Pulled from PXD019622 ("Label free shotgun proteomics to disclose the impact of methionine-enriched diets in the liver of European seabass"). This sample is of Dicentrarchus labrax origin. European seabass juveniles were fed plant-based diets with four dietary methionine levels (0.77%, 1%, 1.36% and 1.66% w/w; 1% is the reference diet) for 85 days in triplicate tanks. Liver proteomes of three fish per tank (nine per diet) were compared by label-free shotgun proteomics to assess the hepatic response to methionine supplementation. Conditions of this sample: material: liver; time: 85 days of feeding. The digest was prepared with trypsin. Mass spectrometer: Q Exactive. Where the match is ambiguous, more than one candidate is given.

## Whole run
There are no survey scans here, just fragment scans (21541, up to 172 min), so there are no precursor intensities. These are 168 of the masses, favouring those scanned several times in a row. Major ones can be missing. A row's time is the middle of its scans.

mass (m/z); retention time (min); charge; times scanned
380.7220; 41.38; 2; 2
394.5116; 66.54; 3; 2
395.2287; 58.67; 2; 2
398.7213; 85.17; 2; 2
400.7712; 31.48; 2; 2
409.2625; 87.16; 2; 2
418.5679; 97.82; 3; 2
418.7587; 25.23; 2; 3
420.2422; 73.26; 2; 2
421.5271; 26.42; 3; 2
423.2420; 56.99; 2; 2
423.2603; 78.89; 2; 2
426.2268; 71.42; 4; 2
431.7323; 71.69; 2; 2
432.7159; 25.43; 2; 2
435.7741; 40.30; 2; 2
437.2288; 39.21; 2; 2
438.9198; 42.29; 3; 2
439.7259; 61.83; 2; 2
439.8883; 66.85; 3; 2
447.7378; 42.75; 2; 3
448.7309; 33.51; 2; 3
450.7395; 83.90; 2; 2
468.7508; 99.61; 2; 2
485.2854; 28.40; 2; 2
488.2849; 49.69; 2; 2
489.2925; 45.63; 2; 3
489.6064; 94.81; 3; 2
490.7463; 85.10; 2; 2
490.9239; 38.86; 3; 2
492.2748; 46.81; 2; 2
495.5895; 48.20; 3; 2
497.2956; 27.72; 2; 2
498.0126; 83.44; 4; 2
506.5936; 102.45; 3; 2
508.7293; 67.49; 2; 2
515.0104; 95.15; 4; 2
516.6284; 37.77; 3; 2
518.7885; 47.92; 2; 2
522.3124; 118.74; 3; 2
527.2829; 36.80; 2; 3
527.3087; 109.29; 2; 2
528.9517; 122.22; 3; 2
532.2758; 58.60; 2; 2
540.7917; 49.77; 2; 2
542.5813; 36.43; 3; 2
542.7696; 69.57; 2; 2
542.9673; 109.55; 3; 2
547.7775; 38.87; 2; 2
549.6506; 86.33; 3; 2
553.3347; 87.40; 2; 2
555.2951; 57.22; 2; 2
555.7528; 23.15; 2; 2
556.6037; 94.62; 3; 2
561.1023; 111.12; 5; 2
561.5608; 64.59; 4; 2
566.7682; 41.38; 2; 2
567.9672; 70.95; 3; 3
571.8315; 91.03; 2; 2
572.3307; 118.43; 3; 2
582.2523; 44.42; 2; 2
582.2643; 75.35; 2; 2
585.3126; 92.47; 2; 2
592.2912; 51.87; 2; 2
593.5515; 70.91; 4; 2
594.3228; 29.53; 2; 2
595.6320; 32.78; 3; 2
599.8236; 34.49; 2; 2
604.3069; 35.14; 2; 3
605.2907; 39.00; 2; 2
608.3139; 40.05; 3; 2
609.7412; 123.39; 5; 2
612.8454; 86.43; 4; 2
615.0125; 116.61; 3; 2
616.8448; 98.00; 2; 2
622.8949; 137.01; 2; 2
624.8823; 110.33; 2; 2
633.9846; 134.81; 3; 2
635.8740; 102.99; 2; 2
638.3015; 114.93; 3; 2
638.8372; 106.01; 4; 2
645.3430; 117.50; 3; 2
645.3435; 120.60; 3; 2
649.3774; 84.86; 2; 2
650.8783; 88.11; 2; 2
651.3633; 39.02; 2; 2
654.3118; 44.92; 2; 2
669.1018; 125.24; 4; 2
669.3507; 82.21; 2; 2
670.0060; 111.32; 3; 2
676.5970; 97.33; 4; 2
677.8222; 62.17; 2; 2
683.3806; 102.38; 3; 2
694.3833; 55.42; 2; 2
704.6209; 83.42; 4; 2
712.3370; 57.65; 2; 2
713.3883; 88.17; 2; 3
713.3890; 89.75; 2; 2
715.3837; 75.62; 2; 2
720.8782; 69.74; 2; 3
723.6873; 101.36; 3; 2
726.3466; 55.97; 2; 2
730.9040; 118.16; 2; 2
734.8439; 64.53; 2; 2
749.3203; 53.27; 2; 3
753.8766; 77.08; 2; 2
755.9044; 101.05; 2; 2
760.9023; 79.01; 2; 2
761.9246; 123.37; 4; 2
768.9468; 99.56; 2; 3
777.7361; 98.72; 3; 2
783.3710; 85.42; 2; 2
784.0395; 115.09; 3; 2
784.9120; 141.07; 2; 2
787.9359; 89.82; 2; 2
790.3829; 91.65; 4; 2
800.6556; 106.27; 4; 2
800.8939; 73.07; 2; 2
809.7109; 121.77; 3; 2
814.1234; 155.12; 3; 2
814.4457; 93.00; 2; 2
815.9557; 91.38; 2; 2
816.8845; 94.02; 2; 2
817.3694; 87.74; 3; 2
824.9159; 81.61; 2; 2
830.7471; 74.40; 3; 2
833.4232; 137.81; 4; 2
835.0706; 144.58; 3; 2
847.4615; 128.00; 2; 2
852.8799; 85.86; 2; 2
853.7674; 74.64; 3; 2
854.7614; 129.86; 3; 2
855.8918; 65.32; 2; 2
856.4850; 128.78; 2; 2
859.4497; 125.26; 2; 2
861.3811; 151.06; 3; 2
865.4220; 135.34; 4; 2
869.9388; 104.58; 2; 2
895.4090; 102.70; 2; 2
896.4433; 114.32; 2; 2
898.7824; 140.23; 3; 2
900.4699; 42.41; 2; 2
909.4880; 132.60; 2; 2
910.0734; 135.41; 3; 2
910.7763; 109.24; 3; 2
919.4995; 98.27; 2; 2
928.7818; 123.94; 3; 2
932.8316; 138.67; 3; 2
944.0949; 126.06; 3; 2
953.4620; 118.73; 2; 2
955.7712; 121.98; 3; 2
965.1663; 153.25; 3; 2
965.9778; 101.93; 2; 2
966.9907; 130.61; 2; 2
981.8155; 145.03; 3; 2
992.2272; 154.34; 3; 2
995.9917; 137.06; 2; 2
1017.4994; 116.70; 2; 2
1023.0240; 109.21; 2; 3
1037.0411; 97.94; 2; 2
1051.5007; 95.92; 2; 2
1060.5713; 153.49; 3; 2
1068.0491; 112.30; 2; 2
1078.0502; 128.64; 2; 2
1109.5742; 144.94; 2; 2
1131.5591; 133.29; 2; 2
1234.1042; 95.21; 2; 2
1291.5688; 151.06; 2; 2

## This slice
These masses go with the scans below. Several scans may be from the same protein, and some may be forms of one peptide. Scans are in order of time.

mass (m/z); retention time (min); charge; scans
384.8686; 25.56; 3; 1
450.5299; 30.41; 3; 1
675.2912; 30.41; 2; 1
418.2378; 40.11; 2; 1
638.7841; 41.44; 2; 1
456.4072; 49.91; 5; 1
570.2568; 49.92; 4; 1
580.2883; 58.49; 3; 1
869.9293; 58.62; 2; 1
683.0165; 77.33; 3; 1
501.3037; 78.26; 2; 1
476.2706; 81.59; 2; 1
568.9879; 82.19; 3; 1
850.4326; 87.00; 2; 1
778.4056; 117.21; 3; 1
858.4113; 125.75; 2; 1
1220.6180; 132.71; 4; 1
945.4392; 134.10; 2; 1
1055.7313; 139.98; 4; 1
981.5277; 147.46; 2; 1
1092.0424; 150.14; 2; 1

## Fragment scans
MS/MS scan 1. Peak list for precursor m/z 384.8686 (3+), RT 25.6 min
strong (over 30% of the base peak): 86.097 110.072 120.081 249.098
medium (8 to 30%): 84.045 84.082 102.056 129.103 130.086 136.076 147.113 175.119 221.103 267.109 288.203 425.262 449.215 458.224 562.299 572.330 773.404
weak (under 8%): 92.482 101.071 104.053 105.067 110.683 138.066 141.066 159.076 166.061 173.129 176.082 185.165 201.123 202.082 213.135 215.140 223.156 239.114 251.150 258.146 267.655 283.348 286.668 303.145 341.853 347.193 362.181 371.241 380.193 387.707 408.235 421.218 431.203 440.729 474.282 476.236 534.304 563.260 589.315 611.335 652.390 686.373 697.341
Annotated peaks:
- y1, 175.119
- y2, 288.203
- y3, 425.262
- y3++, 213.135
- y4, 572.330
- y4++, 286.668
- y5, 686.373
- y6, 773.404
- y8+++, 341.853
- b2, 267.109
- b3, 380.193
- y3-NH3, 408.235
- b2-H2O, 249.098
- b3-H2O, 362.181
- b4-H2O, 449.215
- b5-H2O, 563.260
- a1, 102.056
- a2, 239.114
- internal IS-CO, 173.129
- internal IS, 201.123
- internal SN, 202.082
- internal HI-CO, 223.156
- internal HI, 251.150
- imm E-H2O, 84.045
- imm L/I, 86.097
- imm H, 110.072
- imm F, 120.081
Suggested sequence: EHISNFHLR - 0.99
Source protein: Cadherin 2, type 1, N-cadherin (neuronal) (LOC127350795, A0A8C4F3W2)

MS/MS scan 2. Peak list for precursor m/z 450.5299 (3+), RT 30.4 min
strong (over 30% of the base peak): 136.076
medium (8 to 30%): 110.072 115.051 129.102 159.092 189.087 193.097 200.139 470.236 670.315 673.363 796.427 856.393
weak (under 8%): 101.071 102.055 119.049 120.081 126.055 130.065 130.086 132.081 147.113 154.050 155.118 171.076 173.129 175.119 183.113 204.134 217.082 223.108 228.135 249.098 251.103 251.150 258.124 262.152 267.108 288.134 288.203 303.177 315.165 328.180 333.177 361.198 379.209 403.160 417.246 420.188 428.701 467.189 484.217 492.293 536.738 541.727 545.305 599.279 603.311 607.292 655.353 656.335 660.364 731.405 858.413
Annotated peaks:
- y1, 147.113
- y2, 204.134
- y3, 333.177
- y4, 470.236
- y5, 599.279
- y6, 670.315
- y7, 856.393
- y7++, 428.701
- y9++, 536.738
- b2, 115.051
- y1-H2O, 129.102
- y1-NH3, 130.086
- y3-H2O, 315.165
- y7-NH3++, 420.188
- y8-H2O++, 484.217
- internal SE-CO, 189.087
- internal SE, 217.082
- internal YS-CO, 223.108
- internal EH-H2O, 249.098
- internal YS, 251.103
- internal WA, 258.124
- internal EH, 267.108
- internal SEW, 403.160
- internal AEHE, 467.189
- imm E, 102.055
- imm H, 110.072
- imm Y, 136.076
- imm W, 159.092
Suggested sequence: GGYSEWAEHEGK - 0.99
Source protein: Si:ch211-161h7.8 (si:ch211-161h7.8, A0A8P4GRX8)

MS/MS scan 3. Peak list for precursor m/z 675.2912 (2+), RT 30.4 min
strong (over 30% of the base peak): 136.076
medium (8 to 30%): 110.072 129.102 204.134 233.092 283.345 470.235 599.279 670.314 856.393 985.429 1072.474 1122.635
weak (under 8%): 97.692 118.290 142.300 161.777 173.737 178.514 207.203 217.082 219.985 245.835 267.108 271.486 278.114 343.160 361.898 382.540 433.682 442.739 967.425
Same neutral mass as scan 2, at another charge and at about the same time. Shared peaks include that scan's y2, y4, y5, y6 and y7.
Annotated peaks:
- y2, 204.134
- y4, 470.235
- y5, 599.279
- y6, 670.314
- y7, 856.393
- y8, 985.429
- y9, 1072.474
- b3, 278.114
- y1-H2O, 129.102
- y8-H2O, 967.425
- internal SE, 217.082
- internal EH, 267.108
- imm H, 110.072
- imm Y, 136.076
Suggested sequence: GGYSEWAEHEGK - 0.99
Source protein: Si:ch211-161h7.8 (si:ch211-161h7.8, A0A8P4GRX8)

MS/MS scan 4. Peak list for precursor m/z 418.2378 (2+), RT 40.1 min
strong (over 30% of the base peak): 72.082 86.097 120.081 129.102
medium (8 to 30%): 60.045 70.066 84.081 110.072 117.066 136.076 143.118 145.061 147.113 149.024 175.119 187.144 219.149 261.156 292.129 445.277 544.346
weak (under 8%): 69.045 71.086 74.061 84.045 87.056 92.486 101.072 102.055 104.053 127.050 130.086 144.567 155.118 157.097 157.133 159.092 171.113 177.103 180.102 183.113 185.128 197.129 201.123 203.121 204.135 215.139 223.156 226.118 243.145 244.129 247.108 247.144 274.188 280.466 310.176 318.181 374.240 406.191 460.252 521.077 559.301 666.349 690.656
Annotated peaks:
- y1, 147.113
- y2, 261.156
- y3, 374.240
- y4, 445.277
- y5, 544.346
- b2, 145.061
- b3, 292.129
- y1-H2O, 129.102
- y1-NH3, 130.086
- y2-H2O, 243.145
- y2-NH3, 244.129
- b2-H2O, 127.050
- a1, 60.045
- a2, 117.066
- internal VA-CO, 143.118
- internal AL-CO, 157.133
- internal VA, 171.113
- internal AL, 185.128
- internal FV-CO, 219.149
- internal FV, 247.144
- internal FVA, 318.181
- imm V, 72.082
- imm K-NH3, 84.081
- imm L/I, 86.097
- imm N, 87.056
- imm F, 120.081
Suggested sequence: SGFVALNK - 0.99
Source protein: ATP-dependent RNA helicase (ddx1, A0A8C4F2C2)

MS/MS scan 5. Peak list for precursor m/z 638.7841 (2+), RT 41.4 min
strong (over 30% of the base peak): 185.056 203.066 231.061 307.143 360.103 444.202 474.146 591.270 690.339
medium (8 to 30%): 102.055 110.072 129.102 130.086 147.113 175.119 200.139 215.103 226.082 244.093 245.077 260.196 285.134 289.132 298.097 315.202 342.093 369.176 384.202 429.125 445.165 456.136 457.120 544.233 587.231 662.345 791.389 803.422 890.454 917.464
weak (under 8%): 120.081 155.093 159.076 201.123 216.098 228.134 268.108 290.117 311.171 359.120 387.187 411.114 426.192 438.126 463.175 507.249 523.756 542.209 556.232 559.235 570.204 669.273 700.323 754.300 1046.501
Annotated peaks:
- y1, 147.113
- y2, 307.143
- y3, 444.202
- y4, 591.270
- y5, 690.339
- y6, 803.422
- y7, 917.464
- y8, 1046.501
- y8++, 523.756
- b2, 231.061
- b3, 360.103
- b4, 474.146
- b5, 587.231
- y1-H2O, 129.102
- y1-NH3, 130.086
- y2-H2O, 289.132
- y2-NH3, 290.117
- y3-H2O, 426.192
- b3-H2O, 342.093
- b4-H2O, 456.136
- b4-NH3, 457.120
- b5-NH3, 570.204
- b6-NH3, 669.273
- a2, 203.066
- a5, 559.235
- internal NI-CO, 200.139
- internal EN-CO, 216.098
- internal EN-H2O, 226.082
- internal NI, 228.134
- internal EN, 244.093
- internal DE, 245.077
- internal FH, 285.134
- internal HC[+57.0215], 298.097
- internal DEN, 359.120
- internal VFH, 384.202
- internal FHC[+57.0215], 445.165
- internal VFHC[+57.0215], 544.233
- imm E, 102.055
- imm H, 110.072
- imm F, 120.081
Suggested sequence: DDENIVFHC[+57.0215]K - 0.99
Source protein: Si:ch211-161h7.8 (si:ch211-161h7.8, A0A8P4GRX8)
Probable co-eluting peptide: VDATVESEVATR, 2+, precursor 638.82. Ions: y1 175.119, b2 215.103, b4 387.187, y6 662.345, y7 791.389, y8 890.454

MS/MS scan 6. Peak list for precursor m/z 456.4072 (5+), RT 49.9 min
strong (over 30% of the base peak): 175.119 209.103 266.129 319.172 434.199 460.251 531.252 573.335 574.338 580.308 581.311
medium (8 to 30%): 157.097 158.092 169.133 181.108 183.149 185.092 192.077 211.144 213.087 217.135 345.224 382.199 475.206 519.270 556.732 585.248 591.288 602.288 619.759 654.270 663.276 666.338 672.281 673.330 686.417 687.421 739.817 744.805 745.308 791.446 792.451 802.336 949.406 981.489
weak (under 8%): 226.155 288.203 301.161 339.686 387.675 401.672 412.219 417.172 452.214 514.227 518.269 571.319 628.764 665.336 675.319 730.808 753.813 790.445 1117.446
Annotated peaks:
- y1, 175.119
- y3, 319.172
- y4, 434.199
- y5, 531.252
- y5++, 266.129
- y6, 602.288
- y7, 673.330
- b2, 209.103
- b7, 802.336
- b7++, 401.672
- b8, 949.406
- b8++, 475.206
- b10++, 585.248
- b11++, 628.764
- b12++, 672.281
- b13++, 753.813
- y1-NH3, 158.092
- y3-H2O, 301.161
- y4-NH3, 417.172
- y5-NH3, 514.227
- b11-H2O++, 619.759
- b12-H2O++, 663.276
- b13-H2O++, 744.805
- a2, 181.108
- internal PD-CO, 185.092
- internal PD, 213.087
- b13-H2O++ 13C, 745.308
Suggested sequence: AHHDFGHFYGSSYVAAPDGSR - 0.99
Source protein: Beta-ureidopropionase (upb1, A0A8C4EA78)

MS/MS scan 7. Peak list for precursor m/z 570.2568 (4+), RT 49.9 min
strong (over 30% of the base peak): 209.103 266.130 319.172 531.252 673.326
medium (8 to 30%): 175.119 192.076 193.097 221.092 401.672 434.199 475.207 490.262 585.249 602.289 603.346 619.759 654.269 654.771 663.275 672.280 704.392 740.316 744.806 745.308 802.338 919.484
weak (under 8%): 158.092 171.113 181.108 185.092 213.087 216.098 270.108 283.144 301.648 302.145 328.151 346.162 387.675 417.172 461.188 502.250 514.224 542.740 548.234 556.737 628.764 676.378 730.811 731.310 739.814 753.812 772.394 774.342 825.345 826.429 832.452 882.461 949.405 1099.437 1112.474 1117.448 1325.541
Same neutral mass as scan 6, in a different charge state and at about the same time. Recurring here: that scan's b13++, y1, y3, y4, y5, y5++, y6 and y7.
Annotated peaks:
- y1, 175.119
- y3, 319.172
- y4, 434.199
- y5, 531.252
- y5++, 266.130
- y6, 602.289
- y6++, 301.648
- y7, 673.326
- y8, 772.394
- b2, 209.103
- b3, 346.162
- b4, 461.188
- b7, 802.338
- b7++, 401.672
- b8, 949.405
- b8++, 475.207
- b9, 1112.474
- b9++, 556.737
- b10++, 585.249
- b11++, 628.764
- b12++, 672.280
- b13++, 753.812
- y1-NH3, 158.092
- y3-NH3, 302.145
- y4-NH3, 417.172
- y5-NH3, 514.224
- b3-H2O, 328.151
- b11-H2O++, 619.759
- b12-H2O, 1325.541
- b12-H2O++, 663.275
- b13-H2O++, 744.806
- a2, 181.108
- a7, 774.342
- internal VA, 171.113
- internal PD-CO, 185.092
- internal YG-CO, 193.097
- internal PD, 213.087
- internal YG, 221.092
- internal PDG, 270.108
- b13-H2O++ 13C, 745.308
Suggested sequence: AHHDFGHFYGSSYVAAPDGSR - 0.99
Source protein: Beta-ureidopropionase (upb1, A0A8C4EA78)

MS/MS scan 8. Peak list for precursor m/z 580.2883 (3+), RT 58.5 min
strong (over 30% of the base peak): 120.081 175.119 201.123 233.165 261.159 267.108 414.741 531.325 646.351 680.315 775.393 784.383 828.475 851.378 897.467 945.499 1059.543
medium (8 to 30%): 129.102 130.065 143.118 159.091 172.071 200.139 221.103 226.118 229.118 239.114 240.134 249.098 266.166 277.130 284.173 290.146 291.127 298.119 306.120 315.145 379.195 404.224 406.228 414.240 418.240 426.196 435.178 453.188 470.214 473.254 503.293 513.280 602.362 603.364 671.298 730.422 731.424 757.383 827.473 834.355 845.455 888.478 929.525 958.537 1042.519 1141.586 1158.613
Annotated peaks:
- y1, 175.119
- y2, 290.146
- y3, 418.240
- y4, 531.325
- y4++, 266.166
- y5, 646.351
- y6, 775.393
- y7, 888.478
- y8, 945.499
- y8++, 473.254
- y9, 1059.543
- y10, 1158.613
- b2, 267.108
- b3, 453.188
- b4++, 291.127
- b5, 680.315
- b7, 851.378
- b7++, 426.196
- y6-H2O, 757.383
- y6-H2O++, 379.195
- y9-NH3, 1042.519
- y10-NH3, 1141.586
- b2-H2O, 249.098
- b3-H2O, 435.178
- b7-NH3, 834.355
- a2, 239.114
- internal NG, 172.071
- internal DL-CO, 201.123
- internal DL, 229.118
- internal WQ, 315.145
- imm W, 159.091
Suggested sequence: HEWQVNGLEDLKDR - 0.99
Source protein: Cofilin 1 (cfl1, A0A8C4HUB3)

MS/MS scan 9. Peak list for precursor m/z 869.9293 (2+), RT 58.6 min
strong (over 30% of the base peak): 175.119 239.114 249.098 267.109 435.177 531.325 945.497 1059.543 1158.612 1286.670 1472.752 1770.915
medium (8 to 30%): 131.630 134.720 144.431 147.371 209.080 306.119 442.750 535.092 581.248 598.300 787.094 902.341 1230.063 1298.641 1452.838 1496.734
Same neutral mass as scan 8, in a different charge state and at about the same time. Recurring here: that scan's b2, y1, y4, y8, y9 and y10.
Annotated peaks:
- y1, 175.119
- y4, 531.325
- y8, 945.497
- y9, 1059.543
- y10, 1158.612
- y11, 1286.670
- y12, 1472.752
- b2, 267.109
- b4, 581.248
- b2-H2O, 249.098
- b3-H2O, 435.177
- a2, 239.114
Suggested sequence: HEWQVNGLEDLKDR - 0.99
Source protein: Cofilin 1 (cfl1, A0A8C4HUB3)

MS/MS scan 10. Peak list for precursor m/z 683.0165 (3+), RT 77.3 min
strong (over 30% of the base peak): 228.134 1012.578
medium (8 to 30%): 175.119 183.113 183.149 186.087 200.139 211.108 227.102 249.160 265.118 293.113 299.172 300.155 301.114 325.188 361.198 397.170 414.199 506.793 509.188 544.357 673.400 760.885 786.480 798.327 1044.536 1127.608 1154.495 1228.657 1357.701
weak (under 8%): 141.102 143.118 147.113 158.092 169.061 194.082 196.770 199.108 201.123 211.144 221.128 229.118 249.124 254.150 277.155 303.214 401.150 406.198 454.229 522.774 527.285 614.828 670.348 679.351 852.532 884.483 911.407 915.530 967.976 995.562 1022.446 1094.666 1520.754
Annotated peaks:
- y1, 147.113
- y2, 303.214
- y4, 544.357
- y5, 673.400
- y6, 786.480
- y7, 915.530
- y8, 1012.578
- y8++, 506.793
- y9, 1127.608
- y10, 1228.657
- y10++, 614.828
- y11, 1357.701
- y11++, 679.351
- y12, 1520.754
- y12++, 760.885
- b2, 228.134
- b3, 299.172
- b4, 414.199
- b5, 527.285
- y8-NH3, 995.562
- y11-H2O++, 670.348
- b2-NH3, 211.108
- b4-NH3, 397.170
- a2, 200.139
- internal NA-CO, 158.092
- internal NA, 186.087
- internal PE-CO, 199.108
- internal DI-CO, 201.123
- internal PE, 227.102
- internal DI, 229.118
- internal IY-CO, 249.160
- internal YE-CO, 265.118
- internal IY, 277.155
- internal YE, 293.113
- internal ADI, 300.155
- internal NAD, 301.114
- internal IYE, 406.198
- internal YETD, 509.188
Suggested sequence: LNADIYETDPELEQIRK - 0.99
Source protein: Acireductone dioxygenase (ADI1, A0A8C4EKU5)

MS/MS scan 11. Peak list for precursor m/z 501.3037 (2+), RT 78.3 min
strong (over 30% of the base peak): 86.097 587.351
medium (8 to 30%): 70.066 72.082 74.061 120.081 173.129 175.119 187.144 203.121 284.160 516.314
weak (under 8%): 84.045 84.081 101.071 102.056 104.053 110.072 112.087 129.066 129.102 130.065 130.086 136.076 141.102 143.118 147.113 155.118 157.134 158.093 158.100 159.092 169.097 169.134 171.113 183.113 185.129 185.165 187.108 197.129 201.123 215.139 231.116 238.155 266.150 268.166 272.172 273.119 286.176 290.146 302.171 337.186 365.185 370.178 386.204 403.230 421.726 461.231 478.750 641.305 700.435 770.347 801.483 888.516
Annotated peaks:
- y1, 175.119
- y2, 290.146
- y3, 403.230
- y4, 516.314
- y5, 587.351
- y6, 700.435
- y7, 801.483
- y8, 888.516
- b2, 201.123
- b3, 302.171
- y1-NH3, 158.093
- y2-NH3, 273.119
- y3-NH3, 386.204
- b2-H2O, 183.113
- b3-H2O, 284.160
- a2, 173.129
- internal IA-CO, 157.134
- internal IA, 185.129
- internal TI-CO, 187.144
- internal TI-H2O, 197.129
- internal TI, 215.139
- internal TIA-H2O, 268.166
- internal TIA, 286.176
- imm T, 74.061
- imm L/I, 86.097
- imm R-NH3, 112.087
Suggested sequence: ISTIAILDR - 0.99
Source protein: Cadherin 2, type 1, N-cadherin (neuronal) (LOC127350795, A0A8C4F3W2)

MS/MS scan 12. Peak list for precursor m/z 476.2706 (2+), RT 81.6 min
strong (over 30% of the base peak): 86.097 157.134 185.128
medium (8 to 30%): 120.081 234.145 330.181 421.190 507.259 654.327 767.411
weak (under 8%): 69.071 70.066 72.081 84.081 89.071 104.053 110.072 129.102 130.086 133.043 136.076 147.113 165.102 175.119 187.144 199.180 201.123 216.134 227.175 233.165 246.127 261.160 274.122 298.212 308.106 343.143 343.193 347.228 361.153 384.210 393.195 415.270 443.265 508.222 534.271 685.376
Annotated peaks:
- y1, 147.113
- y2, 234.145
- y3, 347.228
- y4, 507.259
- y5, 654.327
- y6, 767.411
- y6++, 384.210
- b2, 185.128
- b3, 298.212
- y1-H2O, 129.102
- y1-NH3, 130.086
- y2-H2O, 216.134
- a2, 157.134
- internal IL-CO, 199.180
- internal IS, 201.123
- internal IL, 227.175
- internal LF-CO, 233.165
- internal C[+57.0215]I-CO, 246.127
- internal LF, 261.160
- internal C[+57.0215]I, 274.122
- internal FC[+57.0215], 308.106
- internal C[+57.0215]IS-H2O, 343.143
- internal C[+57.0215]IS, 361.153
- internal LFC[+57.0215], 421.190
- internal FC[+57.0215]IS, 508.222
- internal ILFC[+57.0215], 534.271
- imm K-NH3, 84.081
- imm L/I, 86.097
- imm F, 120.081
- imm C(cam), 133.043
Suggested sequence: AILFC[+57.0215]ISK - 0.99
Source protein: Cofilin 1 (cfl1, A0A8C4HUB3)

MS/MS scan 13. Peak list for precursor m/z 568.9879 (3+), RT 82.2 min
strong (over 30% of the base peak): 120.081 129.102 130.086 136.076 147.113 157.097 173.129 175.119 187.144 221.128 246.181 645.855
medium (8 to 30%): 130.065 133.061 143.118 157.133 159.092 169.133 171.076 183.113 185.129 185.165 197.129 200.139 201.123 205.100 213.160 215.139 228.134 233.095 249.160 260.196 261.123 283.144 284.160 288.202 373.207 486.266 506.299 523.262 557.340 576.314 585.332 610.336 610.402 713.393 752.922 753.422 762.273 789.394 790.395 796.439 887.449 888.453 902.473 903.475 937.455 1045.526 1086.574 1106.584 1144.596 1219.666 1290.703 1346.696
Compared with scan 11, this peptide measures about 703.35 Da heavier. Recurring here: that scan's b2. Shifted by that mass: scan 11's y3 to 1106.584 (y9 here), y4 to 1219.666 (y10 here), y5 to 1290.703 (y11 here).
Annotated peaks:
- y1, 147.113
- y2, 246.181
- y4, 506.299
- y9, 1106.584
- y10, 1219.666
- y10++, 610.336
- y11, 1290.703
- y11++, 645.855
- y13++, 752.922
- y14++, 796.439
- b2, 201.123
- y1-H2O, 129.102
- y1-NH3, 130.086
- b2-H2O, 183.113
- b3-H2O, 284.160
- a2, 173.129
- internal STIA, 373.207
- imm Y, 136.076
- y13++ 13C, 753.422
Suggested sequence: ISTIAILDRESPYVK - 0.99
Source protein: Cadherin 2, type 1, N-cadherin (neuronal) (LOC127350795, A0A8C4F3W2)

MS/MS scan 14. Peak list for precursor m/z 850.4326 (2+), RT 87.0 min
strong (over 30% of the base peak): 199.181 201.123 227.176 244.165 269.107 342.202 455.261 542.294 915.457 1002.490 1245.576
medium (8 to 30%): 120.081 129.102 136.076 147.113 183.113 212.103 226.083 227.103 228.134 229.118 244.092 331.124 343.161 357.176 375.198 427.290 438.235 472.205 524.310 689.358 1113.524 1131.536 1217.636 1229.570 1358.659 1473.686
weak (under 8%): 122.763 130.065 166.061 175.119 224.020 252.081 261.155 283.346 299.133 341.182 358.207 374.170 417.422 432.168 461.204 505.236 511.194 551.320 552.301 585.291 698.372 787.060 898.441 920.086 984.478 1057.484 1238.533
Annotated peaks:
- y1, 147.113
- y2, 244.165
- y3, 358.207
- y4, 455.261
- y5, 542.294
- y6, 689.358
- y8, 915.457
- y9, 1002.490
- y10, 1131.536
- y12, 1358.659
- y13, 1473.686
- b2, 227.176
- b3, 342.202
- b6, 698.372
- y1-H2O, 129.102
- y3-NH3, 341.182
- y4-NH3, 438.235
- y9-H2O, 984.478
- y10-H2O, 1113.524
- b5-H2O, 551.320
- b5-NH3, 552.301
- a2, 199.181
- internal LD-CO, 201.123
- internal PN, 212.103
- internal NE-H2O, 226.083
- internal PE, 227.103
- internal IN, 228.134
- internal LD, 229.118
- internal NE, 244.092
- internal SPN, 299.133
- internal NES, 331.124
- internal DIN, 343.161
- internal INE, 357.176
- internal PEF, 374.170
- internal SPEF, 461.204
- internal DINE, 472.205
- imm F, 120.081
Suggested sequence: ILDINESPEFSPNPK - 0.99
Source protein: Cadherin 2, type 1, N-cadherin (neuronal) (LOC127350795, A0A8C4F3W2)

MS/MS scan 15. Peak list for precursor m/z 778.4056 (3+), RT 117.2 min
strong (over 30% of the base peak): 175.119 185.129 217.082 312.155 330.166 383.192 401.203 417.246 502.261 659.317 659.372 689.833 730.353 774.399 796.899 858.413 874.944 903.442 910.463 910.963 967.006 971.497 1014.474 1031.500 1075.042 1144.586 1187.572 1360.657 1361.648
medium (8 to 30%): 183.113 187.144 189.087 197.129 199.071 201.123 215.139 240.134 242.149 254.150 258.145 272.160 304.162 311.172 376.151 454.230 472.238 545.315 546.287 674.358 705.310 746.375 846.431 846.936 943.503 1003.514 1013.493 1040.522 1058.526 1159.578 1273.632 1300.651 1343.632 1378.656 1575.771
Annotated peaks:
- y1, 175.119
- y4, 545.315
- y5, 674.358
- y8, 1003.514
- y8++, 502.261
- y11, 1378.656
- y11++, 689.833
- y12++, 746.375
- y13++, 796.899
- y14++, 846.431
- y15++, 874.944
- y16++, 910.463
- y17++, 967.006
- y19++, 1075.042
- b2, 185.129
- b3, 272.160
- b4, 401.203
- y11-H2O, 1360.657
- y13-NH3, 1575.771
- b3-H2O, 254.150
- b4-H2O, 383.192
- internal GVT-H2O, 240.134
- internal LAG, 242.149
- internal GVT, 258.145
- internal ISE-H2O, 312.155
- internal ISE, 330.166
- internal PYD, 376.151
- internal PYDTLD, 705.310
- y14++ 13C, 846.936
- y16++ 13C, 910.963
Suggested sequence: AISELAGVTLPYDTLDEVRDR - 0.99
Source protein: NADH-ubiquinone oxidoreductase 75 kDa subunit, mitochondrial (A0A8C4ES99)

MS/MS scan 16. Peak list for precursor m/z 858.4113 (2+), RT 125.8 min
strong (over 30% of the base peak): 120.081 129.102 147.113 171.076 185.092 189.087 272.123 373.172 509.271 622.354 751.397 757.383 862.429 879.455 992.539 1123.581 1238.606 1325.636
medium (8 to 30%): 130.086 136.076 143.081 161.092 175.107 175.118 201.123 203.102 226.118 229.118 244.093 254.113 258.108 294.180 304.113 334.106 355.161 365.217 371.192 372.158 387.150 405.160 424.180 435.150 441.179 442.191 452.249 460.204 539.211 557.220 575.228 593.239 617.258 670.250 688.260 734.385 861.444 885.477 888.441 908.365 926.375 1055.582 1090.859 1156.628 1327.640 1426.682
Annotated peaks:
- y1, 147.113
- y2, 294.180
- y3, 365.217
- y4, 452.249
- y5, 509.271
- y6, 622.354
- y7, 751.397
- y8, 879.455
- y9, 992.539
- y10, 1123.581
- y11, 1238.606
- y12, 1325.636
- y13, 1426.682
- b2, 189.087
- b6, 593.239
- y1-H2O, 129.102
- y1-NH3, 130.086
- y8-H2O, 861.444
- y8-NH3, 862.429
- b2-H2O, 171.076
- b3-H2O, 272.123
- b4-H2O, 373.172
- b5-H2O, 460.204
- b6-H2O, 575.228
- a2, 161.092
- internal TT-CO, 175.107
- internal TT-H2O, 185.092
- internal TT, 203.102
- internal QE, 258.108
- internal TSD, 304.113
- internal SDM, 334.106
- internal IQE, 371.192
- internal TTSD, 405.160
- internal TSDM, 435.150
- imm F, 120.081
Suggested sequence: STTTSDMIQEIGSAFK - 0.99
Source protein: ATP-dependent (S)-NAD(P)H-hydrate dehydratase (naxd, A0A8P4G1N8)

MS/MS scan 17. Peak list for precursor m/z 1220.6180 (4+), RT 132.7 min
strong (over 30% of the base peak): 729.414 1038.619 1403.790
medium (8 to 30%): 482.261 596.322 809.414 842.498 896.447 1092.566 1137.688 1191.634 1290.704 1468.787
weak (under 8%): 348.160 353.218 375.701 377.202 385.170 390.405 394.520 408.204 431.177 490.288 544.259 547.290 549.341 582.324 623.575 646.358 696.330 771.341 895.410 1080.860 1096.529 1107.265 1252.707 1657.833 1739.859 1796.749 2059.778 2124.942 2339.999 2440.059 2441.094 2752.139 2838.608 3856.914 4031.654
Annotated peaks: no assignments
Suggested sequence: none found

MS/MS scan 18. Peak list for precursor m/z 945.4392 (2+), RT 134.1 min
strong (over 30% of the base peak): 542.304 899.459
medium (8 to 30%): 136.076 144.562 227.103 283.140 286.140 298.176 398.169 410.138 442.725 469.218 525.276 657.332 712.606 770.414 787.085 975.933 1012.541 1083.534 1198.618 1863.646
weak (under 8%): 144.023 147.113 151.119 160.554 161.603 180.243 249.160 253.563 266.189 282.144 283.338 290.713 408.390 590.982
Annotated peaks:
- y5, 542.304
- y6, 657.332
- y7, 770.414
- y8, 899.459
- y9, 1012.541
- y10, 1198.618
- b3, 410.138
- y5-NH3, 525.276
- internal PAN, 283.140
- internal DPAN, 398.169
- internal PANW, 469.218
- imm Y, 136.076
Suggested sequence: MYDPANWLEIDPVNGR - 0.90
Source protein: Cadherin 2, type 1, N-cadherin (neuronal) (LOC127350795, A0A8C4F3W2)

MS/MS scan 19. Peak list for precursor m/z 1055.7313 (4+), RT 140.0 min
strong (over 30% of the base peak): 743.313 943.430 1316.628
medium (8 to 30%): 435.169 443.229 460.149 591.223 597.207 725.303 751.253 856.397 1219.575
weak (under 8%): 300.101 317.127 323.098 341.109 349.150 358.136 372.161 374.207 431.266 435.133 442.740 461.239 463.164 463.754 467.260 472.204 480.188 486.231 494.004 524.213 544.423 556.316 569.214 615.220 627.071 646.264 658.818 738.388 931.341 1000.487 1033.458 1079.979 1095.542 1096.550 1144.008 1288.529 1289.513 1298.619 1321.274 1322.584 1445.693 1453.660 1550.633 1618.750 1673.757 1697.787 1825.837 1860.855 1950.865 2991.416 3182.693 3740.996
Annotated peaks:
- y4, 486.231
- y5, 646.264
- y6, 743.313
- y6++, 372.161
- y7, 856.397
- y8, 943.430
- y10, 1219.575
- y11, 1316.628
- y11++, 658.818
- y14, 1673.757
- b3, 317.127
- b4, 480.188
- b7, 931.341
- y6-H2O, 725.303
- y11-H2O, 1298.619
- b3-NH3, 300.101
- b4-NH3, 463.164
- b5-NH3, 591.223
- b6-NH3, 751.253
- b17-H2O++, 1079.979
- b18-H2O++, 1144.008
- b21-H2O++, 1322.584
- internal GYQ, 349.150
- internal DNQ, 358.136
- internal PYL, 374.207
- internal PC[+57.0215]SD, 460.149
- internal PYLS, 461.239
- internal PQQI, 467.260
- internal IEDN, 472.204
- internal NFFD, 524.213
- internal PC[+57.0215]SDH, 597.207
- internal YQC[+57.0215]Y, 615.220
Suggested sequence: QMGYQC[+57.0215]YLNFFDLRDPQQIEDNQPYLSIPC[+57.0215]SDHK - 0.90
Source protein: Serine-threonine kinase receptor-associated protein (A0A8C4NTU9)

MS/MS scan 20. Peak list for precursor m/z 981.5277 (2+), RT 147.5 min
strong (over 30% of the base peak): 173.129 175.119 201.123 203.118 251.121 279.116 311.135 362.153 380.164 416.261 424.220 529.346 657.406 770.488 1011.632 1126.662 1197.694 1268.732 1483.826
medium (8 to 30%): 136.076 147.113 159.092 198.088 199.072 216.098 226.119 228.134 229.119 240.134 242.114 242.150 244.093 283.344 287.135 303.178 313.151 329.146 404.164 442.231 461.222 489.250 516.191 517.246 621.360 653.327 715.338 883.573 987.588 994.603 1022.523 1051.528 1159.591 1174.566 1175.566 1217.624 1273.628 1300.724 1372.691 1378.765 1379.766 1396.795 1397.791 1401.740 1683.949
Annotated peaks:
- y1, 175.119
- y2, 303.178
- y3, 416.261
- y4, 529.346
- y5, 657.406
- y6, 770.488
- y7, 883.573
- y8, 1011.632
- y9, 1126.662
- y10, 1197.694
- y11, 1268.732
- y12, 1396.795
- y13, 1483.826
- y15, 1683.949
- b2, 279.116
- b3, 380.164
- y8-NH3, 994.603
- y12-NH3, 1379.766
- b3-H2O, 362.153
- b4-H2O, 461.222
- b11-H2O, 1174.566
- a2, 251.121
- internal TV-CO, 173.129
- internal SQ-H2O, 198.088
- internal TV, 201.123
- internal SQ, 216.098
- internal QL, 242.150
- internal DQ, 244.093
- internal SQA, 287.135
- b11-H2O 13C, 1175.566
- y12 13C, 1397.791
Suggested sequence: FMTVSQAADQLIQIIQR - 0.99
Source protein: diphthine methyl ester synthase (dph5, A0A8P4FZE2)

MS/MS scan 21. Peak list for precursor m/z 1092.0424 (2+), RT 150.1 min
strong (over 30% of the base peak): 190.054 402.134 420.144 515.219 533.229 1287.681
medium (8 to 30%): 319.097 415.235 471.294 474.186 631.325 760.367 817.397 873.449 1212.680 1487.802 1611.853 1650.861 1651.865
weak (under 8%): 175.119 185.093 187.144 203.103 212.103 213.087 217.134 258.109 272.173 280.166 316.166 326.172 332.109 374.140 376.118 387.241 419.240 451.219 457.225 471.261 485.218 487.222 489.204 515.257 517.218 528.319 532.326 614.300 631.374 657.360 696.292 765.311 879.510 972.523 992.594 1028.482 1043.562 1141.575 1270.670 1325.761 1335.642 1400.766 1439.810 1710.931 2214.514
Annotated peaks:
- y4, 471.294
- y5, 631.325
- y6, 760.367
- y7, 873.449
- y8, 972.523
- y9, 1043.562
- y11, 1287.681
- y12, 1400.766
- y13, 1487.802
- y14, 1650.861
- b1, 190.054
- b2, 319.097
- b3, 420.144
- b4, 533.229
- b5, 696.292
- y5-NH3, 614.300
- b3-H2O, 402.134
- b4-H2O, 515.219
- b6-H2O, 765.311
- internal PN, 212.103
- internal PFA, 316.166
- internal PFAV, 415.235
- internal C[+57.0215]PNI, 485.218
- internal PFAVL, 528.319
- internal PFAVLE, 657.360
- y14 13C, 1651.865
Suggested sequence: [+42.0106]-M[+15.9949]ETLYSIPFAVLEC[+57.0215]PNIK - 0.99
Source protein: Oligosaccharyltransferase complex subunit (ostc, A0A8C4I333)

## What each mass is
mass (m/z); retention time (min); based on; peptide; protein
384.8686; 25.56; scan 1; EHISNFHLR; Cadherin 2, type 1, N-cadherin (neuronal) (A0A8C4F3W2)
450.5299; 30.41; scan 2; GGYSEWAEHEGK; si:ch211-161h7.8
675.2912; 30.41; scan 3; GGYSEWAEHEGK; si:ch211-161h7.8
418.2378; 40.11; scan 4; SGFVALNK; ddx1
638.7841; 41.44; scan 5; DDENIVFHC[+57.0215]K; si:ch211-161h7.8
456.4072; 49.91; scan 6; AHHDFGHFYGSSYVAAPDGSR; upb1
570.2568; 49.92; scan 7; AHHDFGHFYGSSYVAAPDGSR; upb1
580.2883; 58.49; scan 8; HEWQVNGLEDLKDR; cfl1
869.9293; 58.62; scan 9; HEWQVNGLEDLKDR; cfl1
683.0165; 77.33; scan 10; LNADIYETDPELEQIRK; ADI1
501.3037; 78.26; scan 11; ISTIAILDR; Cadherin 2, type 1, N-cadherin (neuronal) (A0A8C4F3W2)
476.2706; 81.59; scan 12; AILFC[+57.0215]ISK; cfl1
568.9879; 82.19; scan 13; ISTIAILDRESPYVK; Cadherin 2, type 1, N-cadherin (neuronal) (A0A8C4F3W2)
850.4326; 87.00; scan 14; ILDINESPEFSPNPK; Cadherin 2, type 1, N-cadherin (neuronal) (A0A8C4F3W2)
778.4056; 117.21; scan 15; AISELAGVTLPYDTLDEVRDR; NADH-ubiquinone oxidoreductase 75 kDa subunit, mitochondrial (A0A8C4ES99)
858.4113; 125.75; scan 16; STTTSDMIQEIGSAFK; naxd
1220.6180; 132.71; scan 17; unknown; -
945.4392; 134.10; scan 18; MYDPANWLEIDPVNGR; Cadherin 2, type 1, N-cadherin (neuronal) (A0A8C4F3W2)
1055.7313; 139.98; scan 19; QMGYQC[+57.0215]YLNFFDLRDPQQIEDNQPYLSIPC[+57.0215]SDHK; Serine-threonine kinase receptor-associated protein (A0A8C4NTU9)
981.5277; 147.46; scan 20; FMTVSQAADQLIQIIQR; dph5
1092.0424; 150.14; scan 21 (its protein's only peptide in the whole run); [+42.0106]-M[+15.9949]ETLYSIPFAVLEC[+57.0215]PNIK; ostc (rests on one peptide)

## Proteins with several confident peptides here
- Scans 1, 11, 13, 14 and 18: 5 peptides of Cadherin 2, type 1, N-cadherin (neuronal) (LOC127350795, A0A8C4F3W2). These scans cover residues 242-250, 502-516 and 551-581 of its 919 residues.
- Scans 2, 3 and 5: 2 peptides of Si:ch211-161h7.8 (si:ch211-161h7.8, A0A8P4GRX8). These scans cover residues 134-143 and 168-179 of its 179 residues.
- Scans 8, 9 and 12: 2 peptides of Cofilin 1 (cfl1, A0A8C4HUB3). These scans cover residues 40-47 and 138-151 of its 171 residues.